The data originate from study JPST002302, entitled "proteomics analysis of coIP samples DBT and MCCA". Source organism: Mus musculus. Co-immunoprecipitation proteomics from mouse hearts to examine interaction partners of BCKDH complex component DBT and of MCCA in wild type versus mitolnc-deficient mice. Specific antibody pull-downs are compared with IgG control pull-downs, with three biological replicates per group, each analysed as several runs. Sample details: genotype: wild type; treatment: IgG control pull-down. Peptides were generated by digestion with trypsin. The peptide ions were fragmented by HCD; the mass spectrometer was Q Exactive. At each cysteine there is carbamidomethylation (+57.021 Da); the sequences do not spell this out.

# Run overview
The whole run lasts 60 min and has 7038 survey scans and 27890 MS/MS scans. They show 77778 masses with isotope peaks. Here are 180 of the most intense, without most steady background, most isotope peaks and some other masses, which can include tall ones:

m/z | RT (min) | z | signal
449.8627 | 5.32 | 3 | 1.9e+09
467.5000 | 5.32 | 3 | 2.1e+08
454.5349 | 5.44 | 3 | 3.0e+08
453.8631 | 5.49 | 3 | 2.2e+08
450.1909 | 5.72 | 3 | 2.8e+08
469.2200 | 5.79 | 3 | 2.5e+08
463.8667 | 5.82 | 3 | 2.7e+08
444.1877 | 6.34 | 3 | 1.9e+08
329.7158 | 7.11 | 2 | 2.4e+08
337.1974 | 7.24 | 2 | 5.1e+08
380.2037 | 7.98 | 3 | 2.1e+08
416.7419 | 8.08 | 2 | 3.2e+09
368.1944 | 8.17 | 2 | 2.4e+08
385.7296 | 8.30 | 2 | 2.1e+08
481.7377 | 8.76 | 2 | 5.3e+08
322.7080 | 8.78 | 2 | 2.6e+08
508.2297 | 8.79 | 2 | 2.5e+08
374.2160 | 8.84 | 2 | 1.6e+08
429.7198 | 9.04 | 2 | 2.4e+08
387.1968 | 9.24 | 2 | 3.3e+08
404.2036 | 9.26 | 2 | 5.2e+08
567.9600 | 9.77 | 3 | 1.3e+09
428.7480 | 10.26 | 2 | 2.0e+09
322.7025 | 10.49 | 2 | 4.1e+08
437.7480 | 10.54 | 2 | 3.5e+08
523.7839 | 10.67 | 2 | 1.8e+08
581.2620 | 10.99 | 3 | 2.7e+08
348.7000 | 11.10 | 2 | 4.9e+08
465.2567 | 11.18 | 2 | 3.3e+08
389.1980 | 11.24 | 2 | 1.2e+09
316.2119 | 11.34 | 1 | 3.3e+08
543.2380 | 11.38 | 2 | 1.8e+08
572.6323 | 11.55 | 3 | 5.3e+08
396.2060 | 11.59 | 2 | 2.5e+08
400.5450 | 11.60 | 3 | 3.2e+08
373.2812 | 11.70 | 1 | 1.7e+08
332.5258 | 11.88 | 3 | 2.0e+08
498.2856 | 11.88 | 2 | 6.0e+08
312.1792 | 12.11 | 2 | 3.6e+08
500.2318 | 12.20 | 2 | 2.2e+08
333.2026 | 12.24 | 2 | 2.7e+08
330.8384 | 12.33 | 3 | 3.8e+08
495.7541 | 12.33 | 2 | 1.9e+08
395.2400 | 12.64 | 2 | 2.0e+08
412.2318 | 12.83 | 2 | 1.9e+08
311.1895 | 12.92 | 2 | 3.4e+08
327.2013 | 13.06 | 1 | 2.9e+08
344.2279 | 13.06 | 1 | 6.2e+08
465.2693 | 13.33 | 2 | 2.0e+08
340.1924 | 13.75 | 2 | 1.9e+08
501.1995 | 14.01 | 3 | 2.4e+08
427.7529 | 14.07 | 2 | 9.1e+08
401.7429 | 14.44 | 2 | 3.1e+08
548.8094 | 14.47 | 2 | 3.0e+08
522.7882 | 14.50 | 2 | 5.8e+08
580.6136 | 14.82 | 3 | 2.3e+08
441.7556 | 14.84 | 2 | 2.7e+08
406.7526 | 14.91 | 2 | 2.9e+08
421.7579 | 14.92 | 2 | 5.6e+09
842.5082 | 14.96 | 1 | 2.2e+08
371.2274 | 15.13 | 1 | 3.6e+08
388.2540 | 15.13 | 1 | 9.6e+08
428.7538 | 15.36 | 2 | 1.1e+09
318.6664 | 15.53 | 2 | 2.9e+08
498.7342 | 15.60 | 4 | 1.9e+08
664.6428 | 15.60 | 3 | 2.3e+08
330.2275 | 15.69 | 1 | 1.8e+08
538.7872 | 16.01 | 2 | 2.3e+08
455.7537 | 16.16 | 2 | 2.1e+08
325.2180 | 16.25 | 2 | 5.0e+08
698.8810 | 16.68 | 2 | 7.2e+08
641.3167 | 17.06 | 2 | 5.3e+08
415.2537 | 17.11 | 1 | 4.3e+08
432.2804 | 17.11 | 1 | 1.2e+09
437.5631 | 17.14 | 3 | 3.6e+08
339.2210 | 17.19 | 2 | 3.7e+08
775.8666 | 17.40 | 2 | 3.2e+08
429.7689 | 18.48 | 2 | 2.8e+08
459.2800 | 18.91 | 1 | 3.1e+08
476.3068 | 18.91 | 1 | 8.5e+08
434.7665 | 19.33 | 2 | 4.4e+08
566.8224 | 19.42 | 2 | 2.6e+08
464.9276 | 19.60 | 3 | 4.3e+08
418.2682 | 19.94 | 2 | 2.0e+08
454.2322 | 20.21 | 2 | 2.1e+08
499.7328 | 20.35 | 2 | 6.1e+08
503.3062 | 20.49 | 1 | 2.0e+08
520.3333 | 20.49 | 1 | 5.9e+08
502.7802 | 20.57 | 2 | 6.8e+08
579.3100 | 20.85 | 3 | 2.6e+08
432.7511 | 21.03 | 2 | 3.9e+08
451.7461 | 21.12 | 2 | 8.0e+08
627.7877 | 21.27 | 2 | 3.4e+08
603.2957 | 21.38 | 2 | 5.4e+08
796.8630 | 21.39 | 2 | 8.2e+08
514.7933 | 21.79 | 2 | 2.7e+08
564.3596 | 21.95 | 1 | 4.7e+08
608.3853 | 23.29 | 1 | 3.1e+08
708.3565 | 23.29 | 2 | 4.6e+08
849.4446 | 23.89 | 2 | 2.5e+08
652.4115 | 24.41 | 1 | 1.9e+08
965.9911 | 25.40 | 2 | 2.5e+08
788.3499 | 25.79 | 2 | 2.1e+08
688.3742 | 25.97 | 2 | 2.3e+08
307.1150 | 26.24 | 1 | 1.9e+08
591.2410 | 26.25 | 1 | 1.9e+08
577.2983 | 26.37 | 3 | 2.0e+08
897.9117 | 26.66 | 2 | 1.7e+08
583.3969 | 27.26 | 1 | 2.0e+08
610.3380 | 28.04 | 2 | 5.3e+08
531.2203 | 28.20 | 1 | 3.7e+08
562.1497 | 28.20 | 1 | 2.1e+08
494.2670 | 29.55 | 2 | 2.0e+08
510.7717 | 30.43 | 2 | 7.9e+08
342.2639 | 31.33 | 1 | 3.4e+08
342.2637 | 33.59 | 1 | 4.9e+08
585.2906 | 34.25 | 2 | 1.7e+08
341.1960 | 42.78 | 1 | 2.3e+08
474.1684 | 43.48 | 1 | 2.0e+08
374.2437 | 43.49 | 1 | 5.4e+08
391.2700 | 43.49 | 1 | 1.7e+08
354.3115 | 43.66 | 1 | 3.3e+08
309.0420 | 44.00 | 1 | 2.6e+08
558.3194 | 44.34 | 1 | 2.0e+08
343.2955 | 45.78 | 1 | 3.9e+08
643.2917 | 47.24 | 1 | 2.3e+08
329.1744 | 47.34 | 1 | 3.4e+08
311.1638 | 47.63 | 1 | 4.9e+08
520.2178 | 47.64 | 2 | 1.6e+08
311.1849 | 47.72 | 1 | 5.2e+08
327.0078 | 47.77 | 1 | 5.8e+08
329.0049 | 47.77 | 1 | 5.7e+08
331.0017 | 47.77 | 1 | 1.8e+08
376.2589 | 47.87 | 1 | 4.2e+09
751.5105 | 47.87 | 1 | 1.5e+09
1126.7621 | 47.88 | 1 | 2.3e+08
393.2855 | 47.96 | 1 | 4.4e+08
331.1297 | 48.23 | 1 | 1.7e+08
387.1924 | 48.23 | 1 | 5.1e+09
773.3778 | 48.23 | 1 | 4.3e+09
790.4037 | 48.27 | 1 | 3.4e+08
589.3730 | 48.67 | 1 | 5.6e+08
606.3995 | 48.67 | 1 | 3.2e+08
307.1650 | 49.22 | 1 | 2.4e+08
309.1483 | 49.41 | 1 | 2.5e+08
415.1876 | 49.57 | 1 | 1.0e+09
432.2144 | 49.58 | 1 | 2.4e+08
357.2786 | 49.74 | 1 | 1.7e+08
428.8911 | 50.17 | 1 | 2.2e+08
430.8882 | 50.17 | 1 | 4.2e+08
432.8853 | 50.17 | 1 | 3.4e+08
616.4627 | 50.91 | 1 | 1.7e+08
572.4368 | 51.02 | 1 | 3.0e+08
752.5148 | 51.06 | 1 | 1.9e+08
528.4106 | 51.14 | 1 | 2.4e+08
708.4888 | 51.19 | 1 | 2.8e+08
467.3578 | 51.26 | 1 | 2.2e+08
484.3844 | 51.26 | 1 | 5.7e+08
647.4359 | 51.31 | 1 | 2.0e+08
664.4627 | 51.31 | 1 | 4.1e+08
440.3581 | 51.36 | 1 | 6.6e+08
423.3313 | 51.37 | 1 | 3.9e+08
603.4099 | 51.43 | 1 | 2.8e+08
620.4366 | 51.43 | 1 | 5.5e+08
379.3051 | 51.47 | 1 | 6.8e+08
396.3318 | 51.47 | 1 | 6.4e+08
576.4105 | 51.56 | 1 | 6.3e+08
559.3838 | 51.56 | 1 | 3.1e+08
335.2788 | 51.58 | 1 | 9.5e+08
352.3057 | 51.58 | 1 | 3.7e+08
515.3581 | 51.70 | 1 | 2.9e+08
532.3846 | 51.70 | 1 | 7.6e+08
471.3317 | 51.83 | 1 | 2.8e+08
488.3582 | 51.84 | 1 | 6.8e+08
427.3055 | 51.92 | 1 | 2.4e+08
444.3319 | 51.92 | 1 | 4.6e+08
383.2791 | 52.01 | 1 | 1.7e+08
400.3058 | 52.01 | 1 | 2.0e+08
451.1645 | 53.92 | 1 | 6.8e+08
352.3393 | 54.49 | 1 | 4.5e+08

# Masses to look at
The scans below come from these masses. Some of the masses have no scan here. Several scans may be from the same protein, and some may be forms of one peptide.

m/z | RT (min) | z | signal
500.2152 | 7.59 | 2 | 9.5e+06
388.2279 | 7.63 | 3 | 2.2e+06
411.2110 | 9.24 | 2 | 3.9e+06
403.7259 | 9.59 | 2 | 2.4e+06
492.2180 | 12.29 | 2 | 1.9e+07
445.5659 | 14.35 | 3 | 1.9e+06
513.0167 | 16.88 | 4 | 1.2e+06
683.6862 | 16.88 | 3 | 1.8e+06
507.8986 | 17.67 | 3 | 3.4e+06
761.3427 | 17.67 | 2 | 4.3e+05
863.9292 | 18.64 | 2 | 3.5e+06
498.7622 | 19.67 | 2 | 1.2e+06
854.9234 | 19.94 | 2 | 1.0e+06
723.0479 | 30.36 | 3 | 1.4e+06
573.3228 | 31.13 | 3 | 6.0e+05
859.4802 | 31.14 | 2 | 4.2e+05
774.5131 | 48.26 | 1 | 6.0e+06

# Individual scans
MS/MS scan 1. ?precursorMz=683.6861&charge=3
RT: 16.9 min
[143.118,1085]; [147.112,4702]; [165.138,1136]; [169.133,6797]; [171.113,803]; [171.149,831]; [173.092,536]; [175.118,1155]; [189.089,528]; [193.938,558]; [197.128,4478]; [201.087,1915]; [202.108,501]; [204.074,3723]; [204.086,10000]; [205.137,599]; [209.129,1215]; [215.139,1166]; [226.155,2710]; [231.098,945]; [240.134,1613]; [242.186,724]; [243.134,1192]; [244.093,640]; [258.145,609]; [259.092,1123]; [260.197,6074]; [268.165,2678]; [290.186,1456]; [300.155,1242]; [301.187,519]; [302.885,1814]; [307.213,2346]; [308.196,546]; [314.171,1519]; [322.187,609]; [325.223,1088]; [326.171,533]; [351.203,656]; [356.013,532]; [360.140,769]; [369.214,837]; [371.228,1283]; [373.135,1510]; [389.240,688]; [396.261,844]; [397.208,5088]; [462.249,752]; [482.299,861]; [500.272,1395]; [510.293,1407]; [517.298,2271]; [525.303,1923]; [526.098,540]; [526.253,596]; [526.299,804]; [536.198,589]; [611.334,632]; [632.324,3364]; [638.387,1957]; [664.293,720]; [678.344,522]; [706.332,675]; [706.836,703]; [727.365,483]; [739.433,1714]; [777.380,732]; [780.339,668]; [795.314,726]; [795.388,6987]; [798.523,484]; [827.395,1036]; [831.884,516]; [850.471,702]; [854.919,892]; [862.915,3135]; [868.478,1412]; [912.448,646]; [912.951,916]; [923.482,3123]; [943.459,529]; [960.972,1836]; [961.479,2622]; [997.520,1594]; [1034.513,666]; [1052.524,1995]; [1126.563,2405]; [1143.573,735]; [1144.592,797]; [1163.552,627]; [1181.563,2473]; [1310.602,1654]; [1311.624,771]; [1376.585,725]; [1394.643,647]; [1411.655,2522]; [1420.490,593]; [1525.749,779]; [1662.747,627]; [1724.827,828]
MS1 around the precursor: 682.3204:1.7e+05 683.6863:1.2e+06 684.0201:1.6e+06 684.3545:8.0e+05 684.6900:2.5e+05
Leading candidate: KPVAELTEEEKYDQELK (99%)
From: Small ribosomal subunit protein uS7m (Mrps7, Q80X85)
Marked peaks: int VA-CO 143.118, y1 147.112, int PV-CO 169.133, int VA 171.113, int AE-CO 173.092, int PV 197.128, int AE 201.087, b2-NH3 209.129, int LT 215.139, b2 226.155, int TE 231.098, int EK-H2O 240.134, y2-H2O 242.186, int EL 243.134, int DQ 244.093, int EK 258.145, int EE 259.092, y2 260.197, int PVA 268.165, int VAE 300.155, b3-H2O 307.213, b3-NH3 308.196, int AEL 314.171, b3 325.223, int TEE 360.140, y3-H2O 371.228, int DQE 373.135, y3 389.240, b4 396.261, int PVAE 397.208, y7(2+) 462.249, y4-NH3 500.272, int PVAEL 510.293, y4 517.298, b5 525.303, int YDQE 536.198, y5 632.324, b6 638.387, y11(2+) 706.332, y11(2+)+i 706.836, b7 739.433, y6-H2O 777.380, y6 795.388, y13(2+) 827.395, b8-H2O 850.471, y14(2+) 862.915, b8 868.478, y15(2+) 912.448, y15(2+)+i 912.951, y7 923.482, b16-NH3(2+) 943.459, y16(2+) 960.972, y16(2+)+i 961.479, b9 997.520, y8-H2O 1034.513, y8 1052.524, b10 1126.563, y9-H2O 1163.552, y9 1181.563, y10 1310.602, y11-NH3 1394.643, y11 1411.655, y14 1724.827

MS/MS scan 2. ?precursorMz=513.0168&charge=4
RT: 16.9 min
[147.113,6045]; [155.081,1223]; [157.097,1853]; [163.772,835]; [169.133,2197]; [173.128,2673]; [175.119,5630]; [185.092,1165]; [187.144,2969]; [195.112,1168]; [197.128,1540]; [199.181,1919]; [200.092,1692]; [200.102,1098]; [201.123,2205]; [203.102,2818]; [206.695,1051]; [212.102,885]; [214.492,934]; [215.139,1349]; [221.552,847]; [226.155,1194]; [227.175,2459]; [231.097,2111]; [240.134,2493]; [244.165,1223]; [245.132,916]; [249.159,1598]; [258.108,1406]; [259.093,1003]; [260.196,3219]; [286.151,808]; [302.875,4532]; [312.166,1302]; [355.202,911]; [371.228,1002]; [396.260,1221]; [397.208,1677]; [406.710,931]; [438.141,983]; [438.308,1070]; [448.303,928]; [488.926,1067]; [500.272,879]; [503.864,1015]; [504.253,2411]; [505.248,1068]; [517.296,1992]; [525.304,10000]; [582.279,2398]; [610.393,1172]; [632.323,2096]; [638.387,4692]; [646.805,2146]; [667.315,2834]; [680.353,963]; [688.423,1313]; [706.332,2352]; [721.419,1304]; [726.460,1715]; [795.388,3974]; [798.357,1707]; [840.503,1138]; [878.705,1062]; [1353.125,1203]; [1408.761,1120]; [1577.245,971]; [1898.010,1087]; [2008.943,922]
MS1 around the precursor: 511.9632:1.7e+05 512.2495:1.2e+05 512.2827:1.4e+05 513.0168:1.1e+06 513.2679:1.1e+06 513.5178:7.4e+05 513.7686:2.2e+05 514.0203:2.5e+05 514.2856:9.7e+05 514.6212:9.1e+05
The same neutral mass as scan 1, at another charge and at about the same time. Recurring here: scan 1's b5, b6, y1, y2, y4, y5, y6 and y11(2+).
Leading candidate: KPVAELTEEEKYDQELK (99%)
From: Small ribosomal subunit protein uS7m (Mrps7, Q80X85)
Marked peaks: y1 147.113, b2 226.155, y2 260.196, y3-H2O 371.228, b4 396.260, int PVAE 397.208, y4-NH3 500.272, y4 517.296, b5 525.304, y9-H2O(2+) 582.279, a6 610.393, y5 632.323, b6 638.387, y10-H2O(2+) 646.805, y11(2+) 706.332, b7-H2O 721.419, y6 795.388

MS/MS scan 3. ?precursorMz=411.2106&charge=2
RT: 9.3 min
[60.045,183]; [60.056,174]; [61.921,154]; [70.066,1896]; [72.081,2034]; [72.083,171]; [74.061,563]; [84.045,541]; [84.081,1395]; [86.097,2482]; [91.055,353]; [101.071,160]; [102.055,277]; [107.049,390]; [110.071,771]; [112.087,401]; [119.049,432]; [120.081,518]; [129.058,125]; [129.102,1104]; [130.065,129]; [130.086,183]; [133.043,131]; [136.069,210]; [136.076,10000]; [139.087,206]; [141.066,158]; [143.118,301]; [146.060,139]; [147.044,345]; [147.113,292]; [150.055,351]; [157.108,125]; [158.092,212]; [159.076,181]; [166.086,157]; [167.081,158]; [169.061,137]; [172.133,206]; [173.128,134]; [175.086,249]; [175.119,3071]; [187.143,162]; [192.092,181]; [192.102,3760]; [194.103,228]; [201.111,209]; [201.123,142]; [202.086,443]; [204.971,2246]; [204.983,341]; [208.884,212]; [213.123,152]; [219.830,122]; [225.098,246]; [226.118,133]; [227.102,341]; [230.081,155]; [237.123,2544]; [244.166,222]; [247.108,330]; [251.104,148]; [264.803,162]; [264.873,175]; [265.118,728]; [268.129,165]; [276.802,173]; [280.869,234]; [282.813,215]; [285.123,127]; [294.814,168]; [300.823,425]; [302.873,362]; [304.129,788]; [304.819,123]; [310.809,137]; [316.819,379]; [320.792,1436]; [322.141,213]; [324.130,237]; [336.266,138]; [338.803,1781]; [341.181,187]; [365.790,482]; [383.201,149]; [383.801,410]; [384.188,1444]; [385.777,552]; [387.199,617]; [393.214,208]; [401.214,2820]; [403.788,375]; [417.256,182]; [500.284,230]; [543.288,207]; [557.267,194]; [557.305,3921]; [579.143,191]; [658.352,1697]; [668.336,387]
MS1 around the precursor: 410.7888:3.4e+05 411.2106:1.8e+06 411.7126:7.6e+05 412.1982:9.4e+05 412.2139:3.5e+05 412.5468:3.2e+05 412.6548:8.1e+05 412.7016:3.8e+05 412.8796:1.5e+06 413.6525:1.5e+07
Leading candidate: no confident match

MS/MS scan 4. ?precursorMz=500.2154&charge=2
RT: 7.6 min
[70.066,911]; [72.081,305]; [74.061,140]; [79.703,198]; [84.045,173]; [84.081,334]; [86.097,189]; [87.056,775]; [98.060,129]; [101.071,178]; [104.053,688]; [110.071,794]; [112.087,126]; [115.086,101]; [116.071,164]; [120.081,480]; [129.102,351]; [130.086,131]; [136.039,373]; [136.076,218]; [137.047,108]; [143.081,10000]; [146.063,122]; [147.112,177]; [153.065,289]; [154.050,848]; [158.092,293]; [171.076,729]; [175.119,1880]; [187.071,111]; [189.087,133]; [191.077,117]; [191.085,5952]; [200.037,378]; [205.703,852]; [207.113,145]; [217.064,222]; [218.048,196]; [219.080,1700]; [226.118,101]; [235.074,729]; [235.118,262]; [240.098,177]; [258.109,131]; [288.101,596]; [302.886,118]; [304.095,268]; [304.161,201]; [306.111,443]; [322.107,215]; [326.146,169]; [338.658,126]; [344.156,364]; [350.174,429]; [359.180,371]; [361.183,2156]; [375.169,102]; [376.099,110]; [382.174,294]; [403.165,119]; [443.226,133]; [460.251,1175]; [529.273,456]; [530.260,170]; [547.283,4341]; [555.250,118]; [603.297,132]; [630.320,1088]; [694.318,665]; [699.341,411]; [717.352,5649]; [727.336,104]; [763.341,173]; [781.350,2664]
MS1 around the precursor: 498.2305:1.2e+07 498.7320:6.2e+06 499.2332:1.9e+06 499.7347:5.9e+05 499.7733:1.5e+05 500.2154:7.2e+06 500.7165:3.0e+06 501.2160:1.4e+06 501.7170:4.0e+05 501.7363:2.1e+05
Leading candidate: SMSM(ox)SVGER (99%)
From: Ig kappa chain V-V region MOPC 21 (P01634)
Marked peaks: imm. V 72.081, imm. E-H2O 84.045, imm. M 104.053, imm. R-NH3 112.087, y1-NH3 158.092, y1 175.119, int GE 187.071, a2 191.085, int SM(ox)-H2O 217.064, b2 219.080, int SM(ox) 235.074, b3-H2O 288.101, int SM(ox)S-H2O 304.095, y2 304.161, b3 306.111, int SM(ox)S 322.107, y6-H2O(2+) 338.658, y3-NH3 344.156, y3 361.183, y7-H2O(2+) 382.174, y4-NH3 443.226, y4 460.251, y5-H2O 529.273, y5-NH3 530.260, y5 547.283, y6-CH4SO 630.320, y6 694.318, y7-CH4SO 717.352, y7-H2O 763.341, y7 781.350

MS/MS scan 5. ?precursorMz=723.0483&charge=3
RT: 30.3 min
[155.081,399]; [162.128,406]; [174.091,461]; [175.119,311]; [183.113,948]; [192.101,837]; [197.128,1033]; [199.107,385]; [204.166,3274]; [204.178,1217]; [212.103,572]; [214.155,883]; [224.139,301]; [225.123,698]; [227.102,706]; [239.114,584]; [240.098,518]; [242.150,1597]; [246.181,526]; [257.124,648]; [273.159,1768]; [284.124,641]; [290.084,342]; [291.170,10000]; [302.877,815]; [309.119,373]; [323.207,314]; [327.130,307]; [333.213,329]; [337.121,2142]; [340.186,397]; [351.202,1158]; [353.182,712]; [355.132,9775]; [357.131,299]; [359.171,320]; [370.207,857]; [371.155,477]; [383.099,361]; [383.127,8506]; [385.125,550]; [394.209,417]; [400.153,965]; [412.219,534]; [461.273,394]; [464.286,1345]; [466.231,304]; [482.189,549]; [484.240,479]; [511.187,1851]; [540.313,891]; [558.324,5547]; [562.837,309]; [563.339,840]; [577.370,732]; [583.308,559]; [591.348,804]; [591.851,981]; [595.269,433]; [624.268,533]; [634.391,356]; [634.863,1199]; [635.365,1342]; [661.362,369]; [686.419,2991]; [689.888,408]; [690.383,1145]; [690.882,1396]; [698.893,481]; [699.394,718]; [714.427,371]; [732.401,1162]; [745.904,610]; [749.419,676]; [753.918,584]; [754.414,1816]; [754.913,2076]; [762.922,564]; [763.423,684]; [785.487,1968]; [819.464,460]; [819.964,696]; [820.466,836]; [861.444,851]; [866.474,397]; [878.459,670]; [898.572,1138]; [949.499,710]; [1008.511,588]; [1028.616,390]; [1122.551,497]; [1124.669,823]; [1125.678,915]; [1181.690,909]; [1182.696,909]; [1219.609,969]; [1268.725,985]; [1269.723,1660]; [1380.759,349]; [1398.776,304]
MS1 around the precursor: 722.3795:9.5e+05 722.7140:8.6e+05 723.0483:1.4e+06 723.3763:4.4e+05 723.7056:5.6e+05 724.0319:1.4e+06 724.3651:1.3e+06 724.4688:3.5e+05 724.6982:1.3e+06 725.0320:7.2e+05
Leading candidate: CQIQLQQSGPELVKPGASVK (90%)
From: Immunoglobulin heavy variable 1-84 (Ighv1-84, P06327)
Marked peaks: y2 246.181, int GPE 284.124, y3 333.213, int PEL 340.186, int QIQ 370.207, int SGPE 371.155, int PGASV 412.219, y5 461.273, y6-H2O 540.313, y6 558.324, y11(2+) 562.837, y12(2+) 591.348, y12(2+)+i 591.851, y13(2+) 634.863, y13(2+)+i 635.365, y7 686.419, y14-H2O(2+) 689.888, y14-NH3(2+) 690.383, y14-NH3(2+)+i 690.882, y14(2+) 698.893, y14(2+)+i 699.394, y15-H2O(2+) 753.918, y15-NH3(2+) 754.414, y15-NH3(2+)+i 754.913, y15(2+) 762.922, y15(2+)+i 763.423, y8 785.487, y16(2+) 819.464, y16(2+)+i 819.964, y16(2+)+2i 820.466, y9 898.572, y11 1124.669, y11+i 1125.678, y12 1181.690, y12+i 1182.696, y13 1268.725

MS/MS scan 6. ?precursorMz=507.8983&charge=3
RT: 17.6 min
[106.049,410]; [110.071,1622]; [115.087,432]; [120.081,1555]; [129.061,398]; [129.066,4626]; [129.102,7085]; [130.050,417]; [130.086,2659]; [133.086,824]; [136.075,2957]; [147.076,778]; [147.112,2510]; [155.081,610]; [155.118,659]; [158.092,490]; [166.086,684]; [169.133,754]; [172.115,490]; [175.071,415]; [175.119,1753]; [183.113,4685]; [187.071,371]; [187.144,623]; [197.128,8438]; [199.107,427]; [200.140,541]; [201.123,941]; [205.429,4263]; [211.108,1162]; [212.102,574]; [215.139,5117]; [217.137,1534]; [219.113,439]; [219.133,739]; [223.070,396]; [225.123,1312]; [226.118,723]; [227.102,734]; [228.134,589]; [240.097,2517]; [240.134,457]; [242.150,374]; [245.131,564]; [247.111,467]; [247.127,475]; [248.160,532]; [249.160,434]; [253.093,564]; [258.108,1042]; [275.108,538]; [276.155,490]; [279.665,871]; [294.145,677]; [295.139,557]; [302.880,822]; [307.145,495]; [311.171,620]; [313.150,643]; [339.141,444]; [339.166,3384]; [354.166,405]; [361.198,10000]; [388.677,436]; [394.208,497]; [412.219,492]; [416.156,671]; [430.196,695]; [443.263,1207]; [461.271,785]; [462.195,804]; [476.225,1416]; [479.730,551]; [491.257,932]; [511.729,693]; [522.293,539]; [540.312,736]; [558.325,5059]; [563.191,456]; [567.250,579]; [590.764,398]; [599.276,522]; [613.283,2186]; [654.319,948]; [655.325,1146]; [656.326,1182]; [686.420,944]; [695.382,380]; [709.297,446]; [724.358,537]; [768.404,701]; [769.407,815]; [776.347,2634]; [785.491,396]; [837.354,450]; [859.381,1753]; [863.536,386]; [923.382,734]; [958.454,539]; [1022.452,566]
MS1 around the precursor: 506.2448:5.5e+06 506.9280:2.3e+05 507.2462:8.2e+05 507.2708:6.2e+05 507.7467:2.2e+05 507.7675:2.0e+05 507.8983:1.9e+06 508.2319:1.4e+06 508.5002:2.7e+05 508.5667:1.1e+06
Leading candidate: EIEQVM(ox)YHDWR (99%)
From: Small ribosomal subunit protein mS34 (Mrps34, Q9JIK9)
Marked peaks: imm. H 110.071, imm. Y 136.075, y1-NH3 158.092, y1 175.119, a2 215.139, b2-H2O 225.123, y4(2+) 307.145, b3-H2O 354.166, y2 361.198, y5(2+) 388.677, int YHD 416.156, y6-CH4SO(2+) 430.196, y6(2+) 462.195, y3 476.225, y7-CH4SO(2+) 479.730, y7(2+) 511.729, int M(ox)YHD 563.191, y8-NH3(2+) 567.250, y4 613.283, y5 776.347, y6-CH4SO 859.381, y6 923.382, y7-CH4SO 958.454, y7 1022.452

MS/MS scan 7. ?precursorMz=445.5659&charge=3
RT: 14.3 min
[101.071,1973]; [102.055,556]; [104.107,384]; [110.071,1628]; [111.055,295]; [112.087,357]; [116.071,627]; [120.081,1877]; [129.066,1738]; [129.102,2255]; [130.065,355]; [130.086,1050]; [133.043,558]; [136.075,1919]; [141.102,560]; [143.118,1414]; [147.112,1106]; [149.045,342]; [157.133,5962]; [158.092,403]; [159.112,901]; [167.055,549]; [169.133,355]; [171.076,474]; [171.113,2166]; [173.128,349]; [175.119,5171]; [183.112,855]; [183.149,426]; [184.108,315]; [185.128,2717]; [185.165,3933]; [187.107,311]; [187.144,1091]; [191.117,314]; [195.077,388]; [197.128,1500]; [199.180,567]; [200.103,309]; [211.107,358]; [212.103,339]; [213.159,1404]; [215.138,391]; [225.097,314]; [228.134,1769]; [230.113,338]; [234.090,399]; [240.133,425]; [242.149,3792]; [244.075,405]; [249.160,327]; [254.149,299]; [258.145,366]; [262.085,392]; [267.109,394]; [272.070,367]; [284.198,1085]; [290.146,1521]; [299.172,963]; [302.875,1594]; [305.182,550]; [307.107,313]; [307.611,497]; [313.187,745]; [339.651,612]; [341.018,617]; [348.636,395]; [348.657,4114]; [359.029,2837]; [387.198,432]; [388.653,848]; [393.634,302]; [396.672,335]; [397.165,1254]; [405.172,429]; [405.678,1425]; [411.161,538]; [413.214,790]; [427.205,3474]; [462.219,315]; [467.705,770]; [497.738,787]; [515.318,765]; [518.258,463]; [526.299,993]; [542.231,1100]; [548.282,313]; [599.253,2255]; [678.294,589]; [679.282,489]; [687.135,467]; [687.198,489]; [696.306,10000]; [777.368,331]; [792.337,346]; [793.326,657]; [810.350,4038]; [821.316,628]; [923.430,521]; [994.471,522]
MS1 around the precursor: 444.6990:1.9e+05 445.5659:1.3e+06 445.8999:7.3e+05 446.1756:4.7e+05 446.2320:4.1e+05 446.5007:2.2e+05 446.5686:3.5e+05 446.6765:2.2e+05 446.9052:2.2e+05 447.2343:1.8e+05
Leading candidate: GALVAINPGDHDR (99%)
From: Thiopurine S-methyltransferase (Tpmt, O55060)
Marked peaks: a2 101.071, imm. H 110.071, b2-H2O 111.055, imm. R-NH3 112.087, b2 129.066, int VA-CO 143.118, int AL-CO 157.133, y1-NH3 158.092, int VA 171.113, y1 175.119, int NP-CO 184.108, int AL 185.128, int LV-CO 185.165, int NP 212.103, int LV 213.159, int IN 228.134, b3 242.149, int ALV 284.198, y2 290.146, int AIN 299.172, y6-H2O(2+) 339.651, y6(2+) 348.657, y7-H2O(2+) 396.672, y7-NH3(2+) 397.165, y7(2+) 405.678, y3 427.205, y8(2+) 462.219, y9(2+) 497.738, y4 542.231, y5 599.253, y6-H2O 678.294, y6-NH3 679.282, y6 696.306, y7-H2O 792.337, y7-NH3 793.326, y7 810.350, y8 923.430, y9 994.471

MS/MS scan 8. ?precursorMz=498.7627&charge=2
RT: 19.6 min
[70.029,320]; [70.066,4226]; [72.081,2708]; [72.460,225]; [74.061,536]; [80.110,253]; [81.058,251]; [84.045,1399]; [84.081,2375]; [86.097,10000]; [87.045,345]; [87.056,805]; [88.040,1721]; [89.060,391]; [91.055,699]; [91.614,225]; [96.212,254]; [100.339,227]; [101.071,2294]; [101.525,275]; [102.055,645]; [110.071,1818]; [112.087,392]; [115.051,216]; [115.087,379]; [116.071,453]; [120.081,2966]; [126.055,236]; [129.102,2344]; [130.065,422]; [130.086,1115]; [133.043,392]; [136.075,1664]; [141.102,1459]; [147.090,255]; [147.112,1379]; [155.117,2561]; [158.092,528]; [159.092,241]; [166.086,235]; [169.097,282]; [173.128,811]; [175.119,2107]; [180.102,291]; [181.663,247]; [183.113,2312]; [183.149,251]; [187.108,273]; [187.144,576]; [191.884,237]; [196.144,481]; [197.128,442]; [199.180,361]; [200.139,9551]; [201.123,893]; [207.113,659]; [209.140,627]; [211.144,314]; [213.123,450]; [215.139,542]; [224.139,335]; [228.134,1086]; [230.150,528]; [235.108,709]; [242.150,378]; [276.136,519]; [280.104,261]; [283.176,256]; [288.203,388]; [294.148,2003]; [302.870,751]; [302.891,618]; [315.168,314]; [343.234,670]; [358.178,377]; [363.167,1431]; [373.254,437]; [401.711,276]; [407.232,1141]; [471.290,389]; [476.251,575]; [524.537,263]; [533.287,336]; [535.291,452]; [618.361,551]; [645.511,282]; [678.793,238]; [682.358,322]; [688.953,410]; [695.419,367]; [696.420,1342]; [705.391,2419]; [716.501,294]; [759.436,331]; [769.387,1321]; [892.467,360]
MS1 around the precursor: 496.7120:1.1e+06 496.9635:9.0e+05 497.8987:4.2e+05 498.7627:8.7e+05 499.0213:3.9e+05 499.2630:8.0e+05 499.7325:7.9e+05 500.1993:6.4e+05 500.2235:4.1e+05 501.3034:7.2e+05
Leading candidate: NISFQIM(ox)K (99%)
From: Sulfotransferase 2A8 (Sult2a8, Q8BGL3)
Marked peaks: imm. Q-NH3 84.045, imm. K-NH3 84.081, imm. L/I 86.097, a1 87.056, imm. Q 101.071, imm. F 120.081, y1-H2O 129.102, y1-NH3 130.086, y1 147.112, a2 200.139, b2 228.134, y2-CH4SO 230.150, y2-H2O 276.136, y2 294.148, b3 315.168, y3-CH4SO 343.234, int SFQ 363.167, y3 407.232, y4-CH4SO 471.290, int ISFQ 476.251, y4 535.291, y5-CH4SO 618.361, y5 682.358, y6-CH4SO 705.391, y6 769.387

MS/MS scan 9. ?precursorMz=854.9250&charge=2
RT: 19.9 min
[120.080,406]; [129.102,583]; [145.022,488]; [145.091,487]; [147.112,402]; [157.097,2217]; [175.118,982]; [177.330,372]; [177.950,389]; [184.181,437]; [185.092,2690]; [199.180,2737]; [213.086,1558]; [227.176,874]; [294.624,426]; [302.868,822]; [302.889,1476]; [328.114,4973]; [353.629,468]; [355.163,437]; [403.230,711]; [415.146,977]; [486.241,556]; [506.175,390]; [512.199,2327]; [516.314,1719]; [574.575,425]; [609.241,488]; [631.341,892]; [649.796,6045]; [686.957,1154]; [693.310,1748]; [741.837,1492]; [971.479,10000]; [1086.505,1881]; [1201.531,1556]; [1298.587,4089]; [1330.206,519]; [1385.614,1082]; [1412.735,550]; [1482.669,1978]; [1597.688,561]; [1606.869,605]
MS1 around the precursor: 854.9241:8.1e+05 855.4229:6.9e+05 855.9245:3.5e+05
Leading candidate: IIPST(-h2o)EDPNEDIVER (50%) or IIPSTE(-h2o)DPNEDIVER (35%)
The fragments leave the site open.
From: Immunoglobulin J chain (Jchain, P01592)
Marked peaks (best match): int PS-CO 157.097, y1 175.118, int PS 185.092, a2 199.180, int T(-h2o)E 213.086, b2 227.176, int T(-h2o)ED 328.114, y3 403.230, int ST(-h2o)ED 415.146, y8(2+) 486.241, int PST(-h2o)ED 512.199, y4 516.314, y5 631.341, y11(2+) 649.796, y12(2+) 693.310, y13(2+) 741.837, y8 971.479, y9 1086.505, y11 1298.587, y12 1385.614, y13 1482.669

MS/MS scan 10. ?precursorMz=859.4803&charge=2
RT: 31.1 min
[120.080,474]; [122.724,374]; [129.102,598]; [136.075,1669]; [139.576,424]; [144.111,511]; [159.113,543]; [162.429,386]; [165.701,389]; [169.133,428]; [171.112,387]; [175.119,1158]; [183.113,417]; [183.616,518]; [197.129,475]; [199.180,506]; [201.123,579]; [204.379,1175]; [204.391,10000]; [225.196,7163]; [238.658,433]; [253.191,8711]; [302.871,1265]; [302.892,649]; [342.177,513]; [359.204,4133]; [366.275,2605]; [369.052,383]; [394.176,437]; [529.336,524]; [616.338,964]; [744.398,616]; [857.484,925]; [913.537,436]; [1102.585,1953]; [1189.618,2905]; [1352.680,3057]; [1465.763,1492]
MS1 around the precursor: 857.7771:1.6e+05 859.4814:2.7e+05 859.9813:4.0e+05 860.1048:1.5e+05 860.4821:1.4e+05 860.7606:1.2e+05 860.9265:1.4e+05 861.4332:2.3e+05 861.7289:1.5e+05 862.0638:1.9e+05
Leading candidate: (+26)-LLIYSGSTLQSGIPSR (85%) or something unlisted (15%)
From: Immunoglobulin kappa variable 16-104 (Igkv16-104, A0A0B4J1I1)
Marked peaks: imm. Y 136.075, int GI 171.112, y1 175.119, a2 225.196, b2 253.191, y3-NH3 342.177, y3 359.204, b3 366.275, b4 529.336, y6 616.338, y7 744.398, y8 857.484, y11 1102.585, y12 1189.618, y13 1352.680, y14 1465.763

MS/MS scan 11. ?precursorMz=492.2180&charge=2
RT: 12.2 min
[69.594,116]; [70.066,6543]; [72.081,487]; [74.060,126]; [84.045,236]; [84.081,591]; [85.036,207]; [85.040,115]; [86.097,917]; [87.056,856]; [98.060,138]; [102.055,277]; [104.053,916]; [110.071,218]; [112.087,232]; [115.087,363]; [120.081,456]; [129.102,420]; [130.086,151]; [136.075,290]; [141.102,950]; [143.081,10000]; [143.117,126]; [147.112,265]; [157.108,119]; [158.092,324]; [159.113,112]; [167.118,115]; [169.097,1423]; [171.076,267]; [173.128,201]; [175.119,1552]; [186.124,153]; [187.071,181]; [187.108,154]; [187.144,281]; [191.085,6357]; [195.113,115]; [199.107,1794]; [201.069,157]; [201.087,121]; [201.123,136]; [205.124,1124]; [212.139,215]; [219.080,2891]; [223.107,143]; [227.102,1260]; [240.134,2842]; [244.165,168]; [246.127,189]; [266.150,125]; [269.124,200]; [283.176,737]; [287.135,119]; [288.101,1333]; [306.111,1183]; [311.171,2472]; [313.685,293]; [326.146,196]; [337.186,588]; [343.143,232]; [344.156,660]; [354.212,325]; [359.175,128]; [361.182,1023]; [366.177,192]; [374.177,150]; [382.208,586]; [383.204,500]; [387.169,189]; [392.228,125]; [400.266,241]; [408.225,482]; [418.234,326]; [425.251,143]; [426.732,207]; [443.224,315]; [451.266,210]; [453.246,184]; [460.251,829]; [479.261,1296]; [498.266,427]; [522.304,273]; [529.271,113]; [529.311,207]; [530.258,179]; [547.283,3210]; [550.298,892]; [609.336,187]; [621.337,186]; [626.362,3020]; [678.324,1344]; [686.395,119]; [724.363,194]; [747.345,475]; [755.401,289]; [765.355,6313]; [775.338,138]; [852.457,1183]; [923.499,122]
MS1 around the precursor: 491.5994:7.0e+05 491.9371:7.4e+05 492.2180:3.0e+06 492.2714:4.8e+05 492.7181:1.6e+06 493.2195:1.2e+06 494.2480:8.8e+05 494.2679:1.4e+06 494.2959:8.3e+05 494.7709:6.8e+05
Relative to scan 4, this peptide measures about 15.99 Da lighter. Shared peaks include scan 4's b2, b3, y1, y3, y4 and y5. Shifted by that mass: scan 4's y6 to 678.324, y7 to 765.355.
Leading candidate: SMSMSVGER (99%)
From: Ig kappa chain V-V region MOPC 21 (P01634)
Marked peaks: imm. V 72.081, imm. E-H2O 84.045, imm. E 102.055, imm. M 104.053, imm. R-NH3 112.087, y1-H2O 157.108, y1-NH3 158.092, y1 175.119, a2 191.085, b2-H2O 201.069, b2 219.080, y2-NH3 287.135, b3-H2O 288.101, b3 306.111, y3-NH3 344.156, y3 361.182, y7-H2O(2+) 374.177, y4-NH3 443.224, y4 460.251, y5-H2O 529.271, y5-NH3 530.258, y5 547.283, y6 678.324, y7-H2O 747.345, y7 765.355

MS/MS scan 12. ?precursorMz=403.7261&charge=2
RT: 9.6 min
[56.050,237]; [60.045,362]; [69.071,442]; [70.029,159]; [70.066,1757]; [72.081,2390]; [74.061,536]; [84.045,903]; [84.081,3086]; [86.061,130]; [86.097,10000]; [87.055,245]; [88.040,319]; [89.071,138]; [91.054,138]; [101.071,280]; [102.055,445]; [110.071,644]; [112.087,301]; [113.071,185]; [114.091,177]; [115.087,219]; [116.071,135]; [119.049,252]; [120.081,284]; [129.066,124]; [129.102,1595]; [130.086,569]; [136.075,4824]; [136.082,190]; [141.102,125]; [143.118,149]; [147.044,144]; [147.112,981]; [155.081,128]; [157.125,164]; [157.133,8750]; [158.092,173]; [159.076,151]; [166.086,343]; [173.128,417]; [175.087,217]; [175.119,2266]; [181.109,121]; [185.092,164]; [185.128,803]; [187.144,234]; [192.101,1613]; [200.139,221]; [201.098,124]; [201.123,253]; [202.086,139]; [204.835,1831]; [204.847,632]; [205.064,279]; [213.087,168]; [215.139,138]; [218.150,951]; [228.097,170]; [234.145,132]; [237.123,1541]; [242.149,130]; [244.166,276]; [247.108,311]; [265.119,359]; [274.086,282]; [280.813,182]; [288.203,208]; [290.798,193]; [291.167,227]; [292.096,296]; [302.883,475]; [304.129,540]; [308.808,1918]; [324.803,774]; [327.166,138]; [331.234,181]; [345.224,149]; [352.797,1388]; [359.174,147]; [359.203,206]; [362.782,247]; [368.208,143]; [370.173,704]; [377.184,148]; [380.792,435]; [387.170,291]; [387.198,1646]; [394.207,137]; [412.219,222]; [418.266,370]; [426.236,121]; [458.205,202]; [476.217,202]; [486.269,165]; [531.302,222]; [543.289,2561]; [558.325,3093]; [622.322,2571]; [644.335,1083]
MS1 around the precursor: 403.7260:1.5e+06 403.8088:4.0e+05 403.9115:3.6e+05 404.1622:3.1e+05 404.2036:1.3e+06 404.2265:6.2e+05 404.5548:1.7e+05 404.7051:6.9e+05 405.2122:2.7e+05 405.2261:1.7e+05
Leading candidate: AIGM(ox)SLAK (95%)
From: Methylglutaconyl-CoA hydratase, mitochondrial (Auh, Q9JLZ3)
Marked peaks: imm. S 60.045, imm. K-NH3 84.081, imm. L/I 86.097, y1-H2O 129.102, y1-NH3 130.086, y1 147.112, a2 157.133, b2 185.128, y2-H2O 200.139, y2-NH3 201.123, y2 218.150, b3 242.149, int GM(ox)S-H2O 274.086, int GM(ox)S 292.096, y3 331.234, y7-H2O(2+) 359.203, y7(2+) 368.208, b5-CH4SO 412.219, y4 418.266, b5-H2O 458.205, b5 476.217, y6-CH4SO 558.325, y6 622.322
Likely co-fragmented peptide: YTGVPDR (2+, m/z 404.20): y1 175.119, b2 265.119, y3 387.198, y4 486.269, y5 543.289, y6 644.335

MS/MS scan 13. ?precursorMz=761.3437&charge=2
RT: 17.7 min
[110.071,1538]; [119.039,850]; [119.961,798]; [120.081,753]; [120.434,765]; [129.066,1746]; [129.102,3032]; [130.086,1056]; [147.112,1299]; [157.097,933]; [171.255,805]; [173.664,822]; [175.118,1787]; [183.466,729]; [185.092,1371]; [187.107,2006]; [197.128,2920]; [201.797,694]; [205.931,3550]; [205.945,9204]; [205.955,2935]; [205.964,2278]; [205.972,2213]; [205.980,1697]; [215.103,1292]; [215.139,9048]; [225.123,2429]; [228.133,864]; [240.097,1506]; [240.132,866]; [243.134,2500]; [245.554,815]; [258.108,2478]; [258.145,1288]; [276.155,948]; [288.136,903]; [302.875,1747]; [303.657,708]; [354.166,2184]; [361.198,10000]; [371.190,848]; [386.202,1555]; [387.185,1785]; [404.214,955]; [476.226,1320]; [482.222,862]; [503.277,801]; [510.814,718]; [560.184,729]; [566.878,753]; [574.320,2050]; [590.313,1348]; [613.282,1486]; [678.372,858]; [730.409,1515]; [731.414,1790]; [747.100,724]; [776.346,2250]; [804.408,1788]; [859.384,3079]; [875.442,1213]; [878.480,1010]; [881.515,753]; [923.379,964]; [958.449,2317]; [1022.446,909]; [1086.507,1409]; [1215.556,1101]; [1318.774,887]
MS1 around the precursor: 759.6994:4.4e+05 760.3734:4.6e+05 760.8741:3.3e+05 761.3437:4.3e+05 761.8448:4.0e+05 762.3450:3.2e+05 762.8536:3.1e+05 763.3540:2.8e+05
The same neutral mass as scan 6, in a different charge state and at about the same time. Recurring here: scan 6's y1, y2, y3, y4, y5, y6 and y7.
Leading candidate: EIEQVM(ox)YHDWR (99%)
From: Small ribosomal subunit protein mS34 (Mrps34, Q9JIK9)
Marked peaks: imm. H 110.071, y1 175.118, a2 215.139, b2-H2O 225.123, b2 243.134, b3-H2O 354.166, y2 361.198, int IEQ 371.190, y3 476.226, b4-H2O 482.222, y4 613.282, y5 776.346, y6-CH4SO 859.384, y6 923.379, y7-CH4SO 958.449, y7 1022.446, y8-CH4SO 1086.507, y9-CH4SO 1215.556

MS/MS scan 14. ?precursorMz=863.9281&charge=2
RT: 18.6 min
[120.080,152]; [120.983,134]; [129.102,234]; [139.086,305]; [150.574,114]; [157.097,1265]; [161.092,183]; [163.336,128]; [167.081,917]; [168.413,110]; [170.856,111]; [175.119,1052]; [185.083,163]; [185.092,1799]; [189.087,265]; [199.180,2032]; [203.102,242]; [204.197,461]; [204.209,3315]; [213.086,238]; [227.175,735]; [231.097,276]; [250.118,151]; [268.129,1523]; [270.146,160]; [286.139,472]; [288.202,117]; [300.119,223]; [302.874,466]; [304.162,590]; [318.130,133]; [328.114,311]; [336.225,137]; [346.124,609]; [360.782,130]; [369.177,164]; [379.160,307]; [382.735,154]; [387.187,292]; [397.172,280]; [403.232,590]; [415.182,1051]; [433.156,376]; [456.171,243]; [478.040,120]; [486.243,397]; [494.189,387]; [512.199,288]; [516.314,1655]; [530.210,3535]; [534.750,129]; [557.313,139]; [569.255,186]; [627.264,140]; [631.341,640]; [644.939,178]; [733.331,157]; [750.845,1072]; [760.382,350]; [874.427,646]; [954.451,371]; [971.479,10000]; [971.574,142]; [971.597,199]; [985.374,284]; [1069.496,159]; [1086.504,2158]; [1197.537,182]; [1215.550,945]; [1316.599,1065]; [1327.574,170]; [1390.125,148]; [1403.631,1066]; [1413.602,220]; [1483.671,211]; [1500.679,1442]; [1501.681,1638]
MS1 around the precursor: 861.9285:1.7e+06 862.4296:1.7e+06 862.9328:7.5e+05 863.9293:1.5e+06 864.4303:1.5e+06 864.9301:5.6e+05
Leading candidate: IIPSTEDPNEDIVER (99%)
From: Immunoglobulin J chain (Jchain, P01592)
Marked peaks: int PS-CO 157.097, int ST-CO 161.092, int PS-H2O 167.081, y1 175.119, int PS 185.092, int ST 189.087, a2 199.180, int TE-CO 203.102, int DP 213.086, b2 227.175, int TE 231.097, int PST-H2O 268.129, int PST 286.139, int STE-H2O 300.119, y2 304.162, int STE 318.130, int TED-H2O 328.114, int TED 346.124, y3 403.232, int PSTE 415.182, int STED 433.156, int EDPN 456.171, y8(2+) 486.243, y4 516.314, int PSTED 530.210, y9-H2O(2+) 534.750, int PNEDI 569.255, int PSTEDP 627.264, y5 631.341, y13(2+) 750.845, y6 760.382, y7 874.427, y8-NH3 954.451, y8 971.479, y9 1086.504, y10-H2O 1197.537, y10 1215.550, y11 1316.599, y12 1403.631, y13 1500.679, y13+i 1501.681

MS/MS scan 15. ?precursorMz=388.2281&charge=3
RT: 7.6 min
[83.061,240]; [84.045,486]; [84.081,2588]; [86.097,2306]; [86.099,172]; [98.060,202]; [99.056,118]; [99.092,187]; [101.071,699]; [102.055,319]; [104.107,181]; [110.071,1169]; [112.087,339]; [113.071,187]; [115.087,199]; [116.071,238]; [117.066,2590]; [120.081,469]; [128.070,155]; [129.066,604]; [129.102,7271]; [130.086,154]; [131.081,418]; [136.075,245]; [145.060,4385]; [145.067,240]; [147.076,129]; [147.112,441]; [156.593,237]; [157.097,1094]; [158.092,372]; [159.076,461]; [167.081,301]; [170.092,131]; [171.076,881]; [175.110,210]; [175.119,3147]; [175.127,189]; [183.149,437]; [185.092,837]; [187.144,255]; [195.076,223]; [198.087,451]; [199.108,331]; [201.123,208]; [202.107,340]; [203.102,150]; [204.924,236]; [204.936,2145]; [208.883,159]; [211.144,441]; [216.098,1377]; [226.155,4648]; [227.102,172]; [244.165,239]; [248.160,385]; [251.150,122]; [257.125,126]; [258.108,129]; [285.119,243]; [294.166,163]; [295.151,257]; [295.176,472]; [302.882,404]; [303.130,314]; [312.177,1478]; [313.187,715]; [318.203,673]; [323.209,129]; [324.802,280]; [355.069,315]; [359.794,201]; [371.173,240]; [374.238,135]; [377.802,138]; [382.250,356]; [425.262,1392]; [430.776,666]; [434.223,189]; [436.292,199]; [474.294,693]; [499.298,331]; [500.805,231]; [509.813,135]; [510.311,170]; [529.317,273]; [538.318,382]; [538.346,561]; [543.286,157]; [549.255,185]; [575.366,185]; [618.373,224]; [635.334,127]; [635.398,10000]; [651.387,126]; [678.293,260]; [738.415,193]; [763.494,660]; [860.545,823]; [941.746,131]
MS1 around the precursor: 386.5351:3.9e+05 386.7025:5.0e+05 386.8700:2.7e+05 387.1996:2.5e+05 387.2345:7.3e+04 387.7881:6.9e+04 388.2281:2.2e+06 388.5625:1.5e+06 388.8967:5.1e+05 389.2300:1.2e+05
Leading candidate: SGASPKPLIHR (99%)
From: Ig kappa chain V-IV region S107B (P01680)
Marked peaks: imm. K-NH3 84.081, imm. L/I 86.097, int GA-CO 101.071, imm. H 110.071, imm. R-NH3 112.087, a2 117.066, int GA 129.066, int AS-CO 131.081, b2 145.060, y2(2+) 156.593, int SP-CO 157.097, y1-NH3 158.092, int AS 159.076, int SP-H2O 167.081, y1 175.119, int PL-CO 183.149, int SP 185.092, b3-H2O 198.087, int PL 211.144, b3 216.098, int PK 226.155, int IH 251.150, b4-H2O 285.119, y2-H2O 294.166, y2-NH3 295.151, int SPK-H2O 295.176, b4 303.130, y2 312.177, int SPK 313.187, y5(2+) 318.203, int PKP 323.209, y6(2+) 382.250, y3 425.262, y7(2+) 430.776, int PKPL 436.292, y8(2+) 474.294, y9-H2O(2+) 500.805, y9(2+) 509.813, y9(2+)+i 510.311, y10-H2O(2+) 529.317, y10(2+) 538.318, y4 538.346, y5-NH3 618.373, y5 635.398, b8 738.415, y6 763.494, y7 860.545

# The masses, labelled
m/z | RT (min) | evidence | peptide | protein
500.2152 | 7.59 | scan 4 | SMSM(ox)SVGER | Ig kappa chain V-V region MOPC 21 (P01634)
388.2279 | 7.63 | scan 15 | SGASPKPLIHR | Ig kappa chain V-IV region S107B (P01680)
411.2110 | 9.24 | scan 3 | no label | -
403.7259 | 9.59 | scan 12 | AIGM(ox)SLAK | Auh
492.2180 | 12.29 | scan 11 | SMSMSVGER | Ig kappa chain V-V region MOPC 21 (P01634)
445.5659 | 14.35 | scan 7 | GALVAINPGDHDR | Tpmt
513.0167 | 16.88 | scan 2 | KPVAELTEEEKYDQELK | Mrps7
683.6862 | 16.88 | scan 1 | KPVAELTEEEKYDQELK | Mrps7
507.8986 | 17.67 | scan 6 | EIEQVM(ox)YHDWR | Mrps34
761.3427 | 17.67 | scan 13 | EIEQVM(ox)YHDWR | Mrps34
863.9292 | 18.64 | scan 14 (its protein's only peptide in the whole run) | IIPSTEDPNEDIVER | Jchain (rests on one peptide)
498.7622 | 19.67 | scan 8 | NISFQIM(ox)K | Sult2a8
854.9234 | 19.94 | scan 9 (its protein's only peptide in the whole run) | IIPST(-h2o)EDPNEDIVER (site uncertain) | Jchain (rests on one peptide)
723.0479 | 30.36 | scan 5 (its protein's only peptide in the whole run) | CQIQLQQSGPELVKPGASVK | Ighv1-84 (rests on one peptide)
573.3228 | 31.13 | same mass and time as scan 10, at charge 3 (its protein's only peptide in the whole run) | (+26)-LLIYSGSTLQSGIPSR | Igkv16-104 (rests on one peptide)
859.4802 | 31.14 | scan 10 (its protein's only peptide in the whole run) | (+26)-LLIYSGSTLQSGIPSR | Igkv16-104 (rests on one peptide)
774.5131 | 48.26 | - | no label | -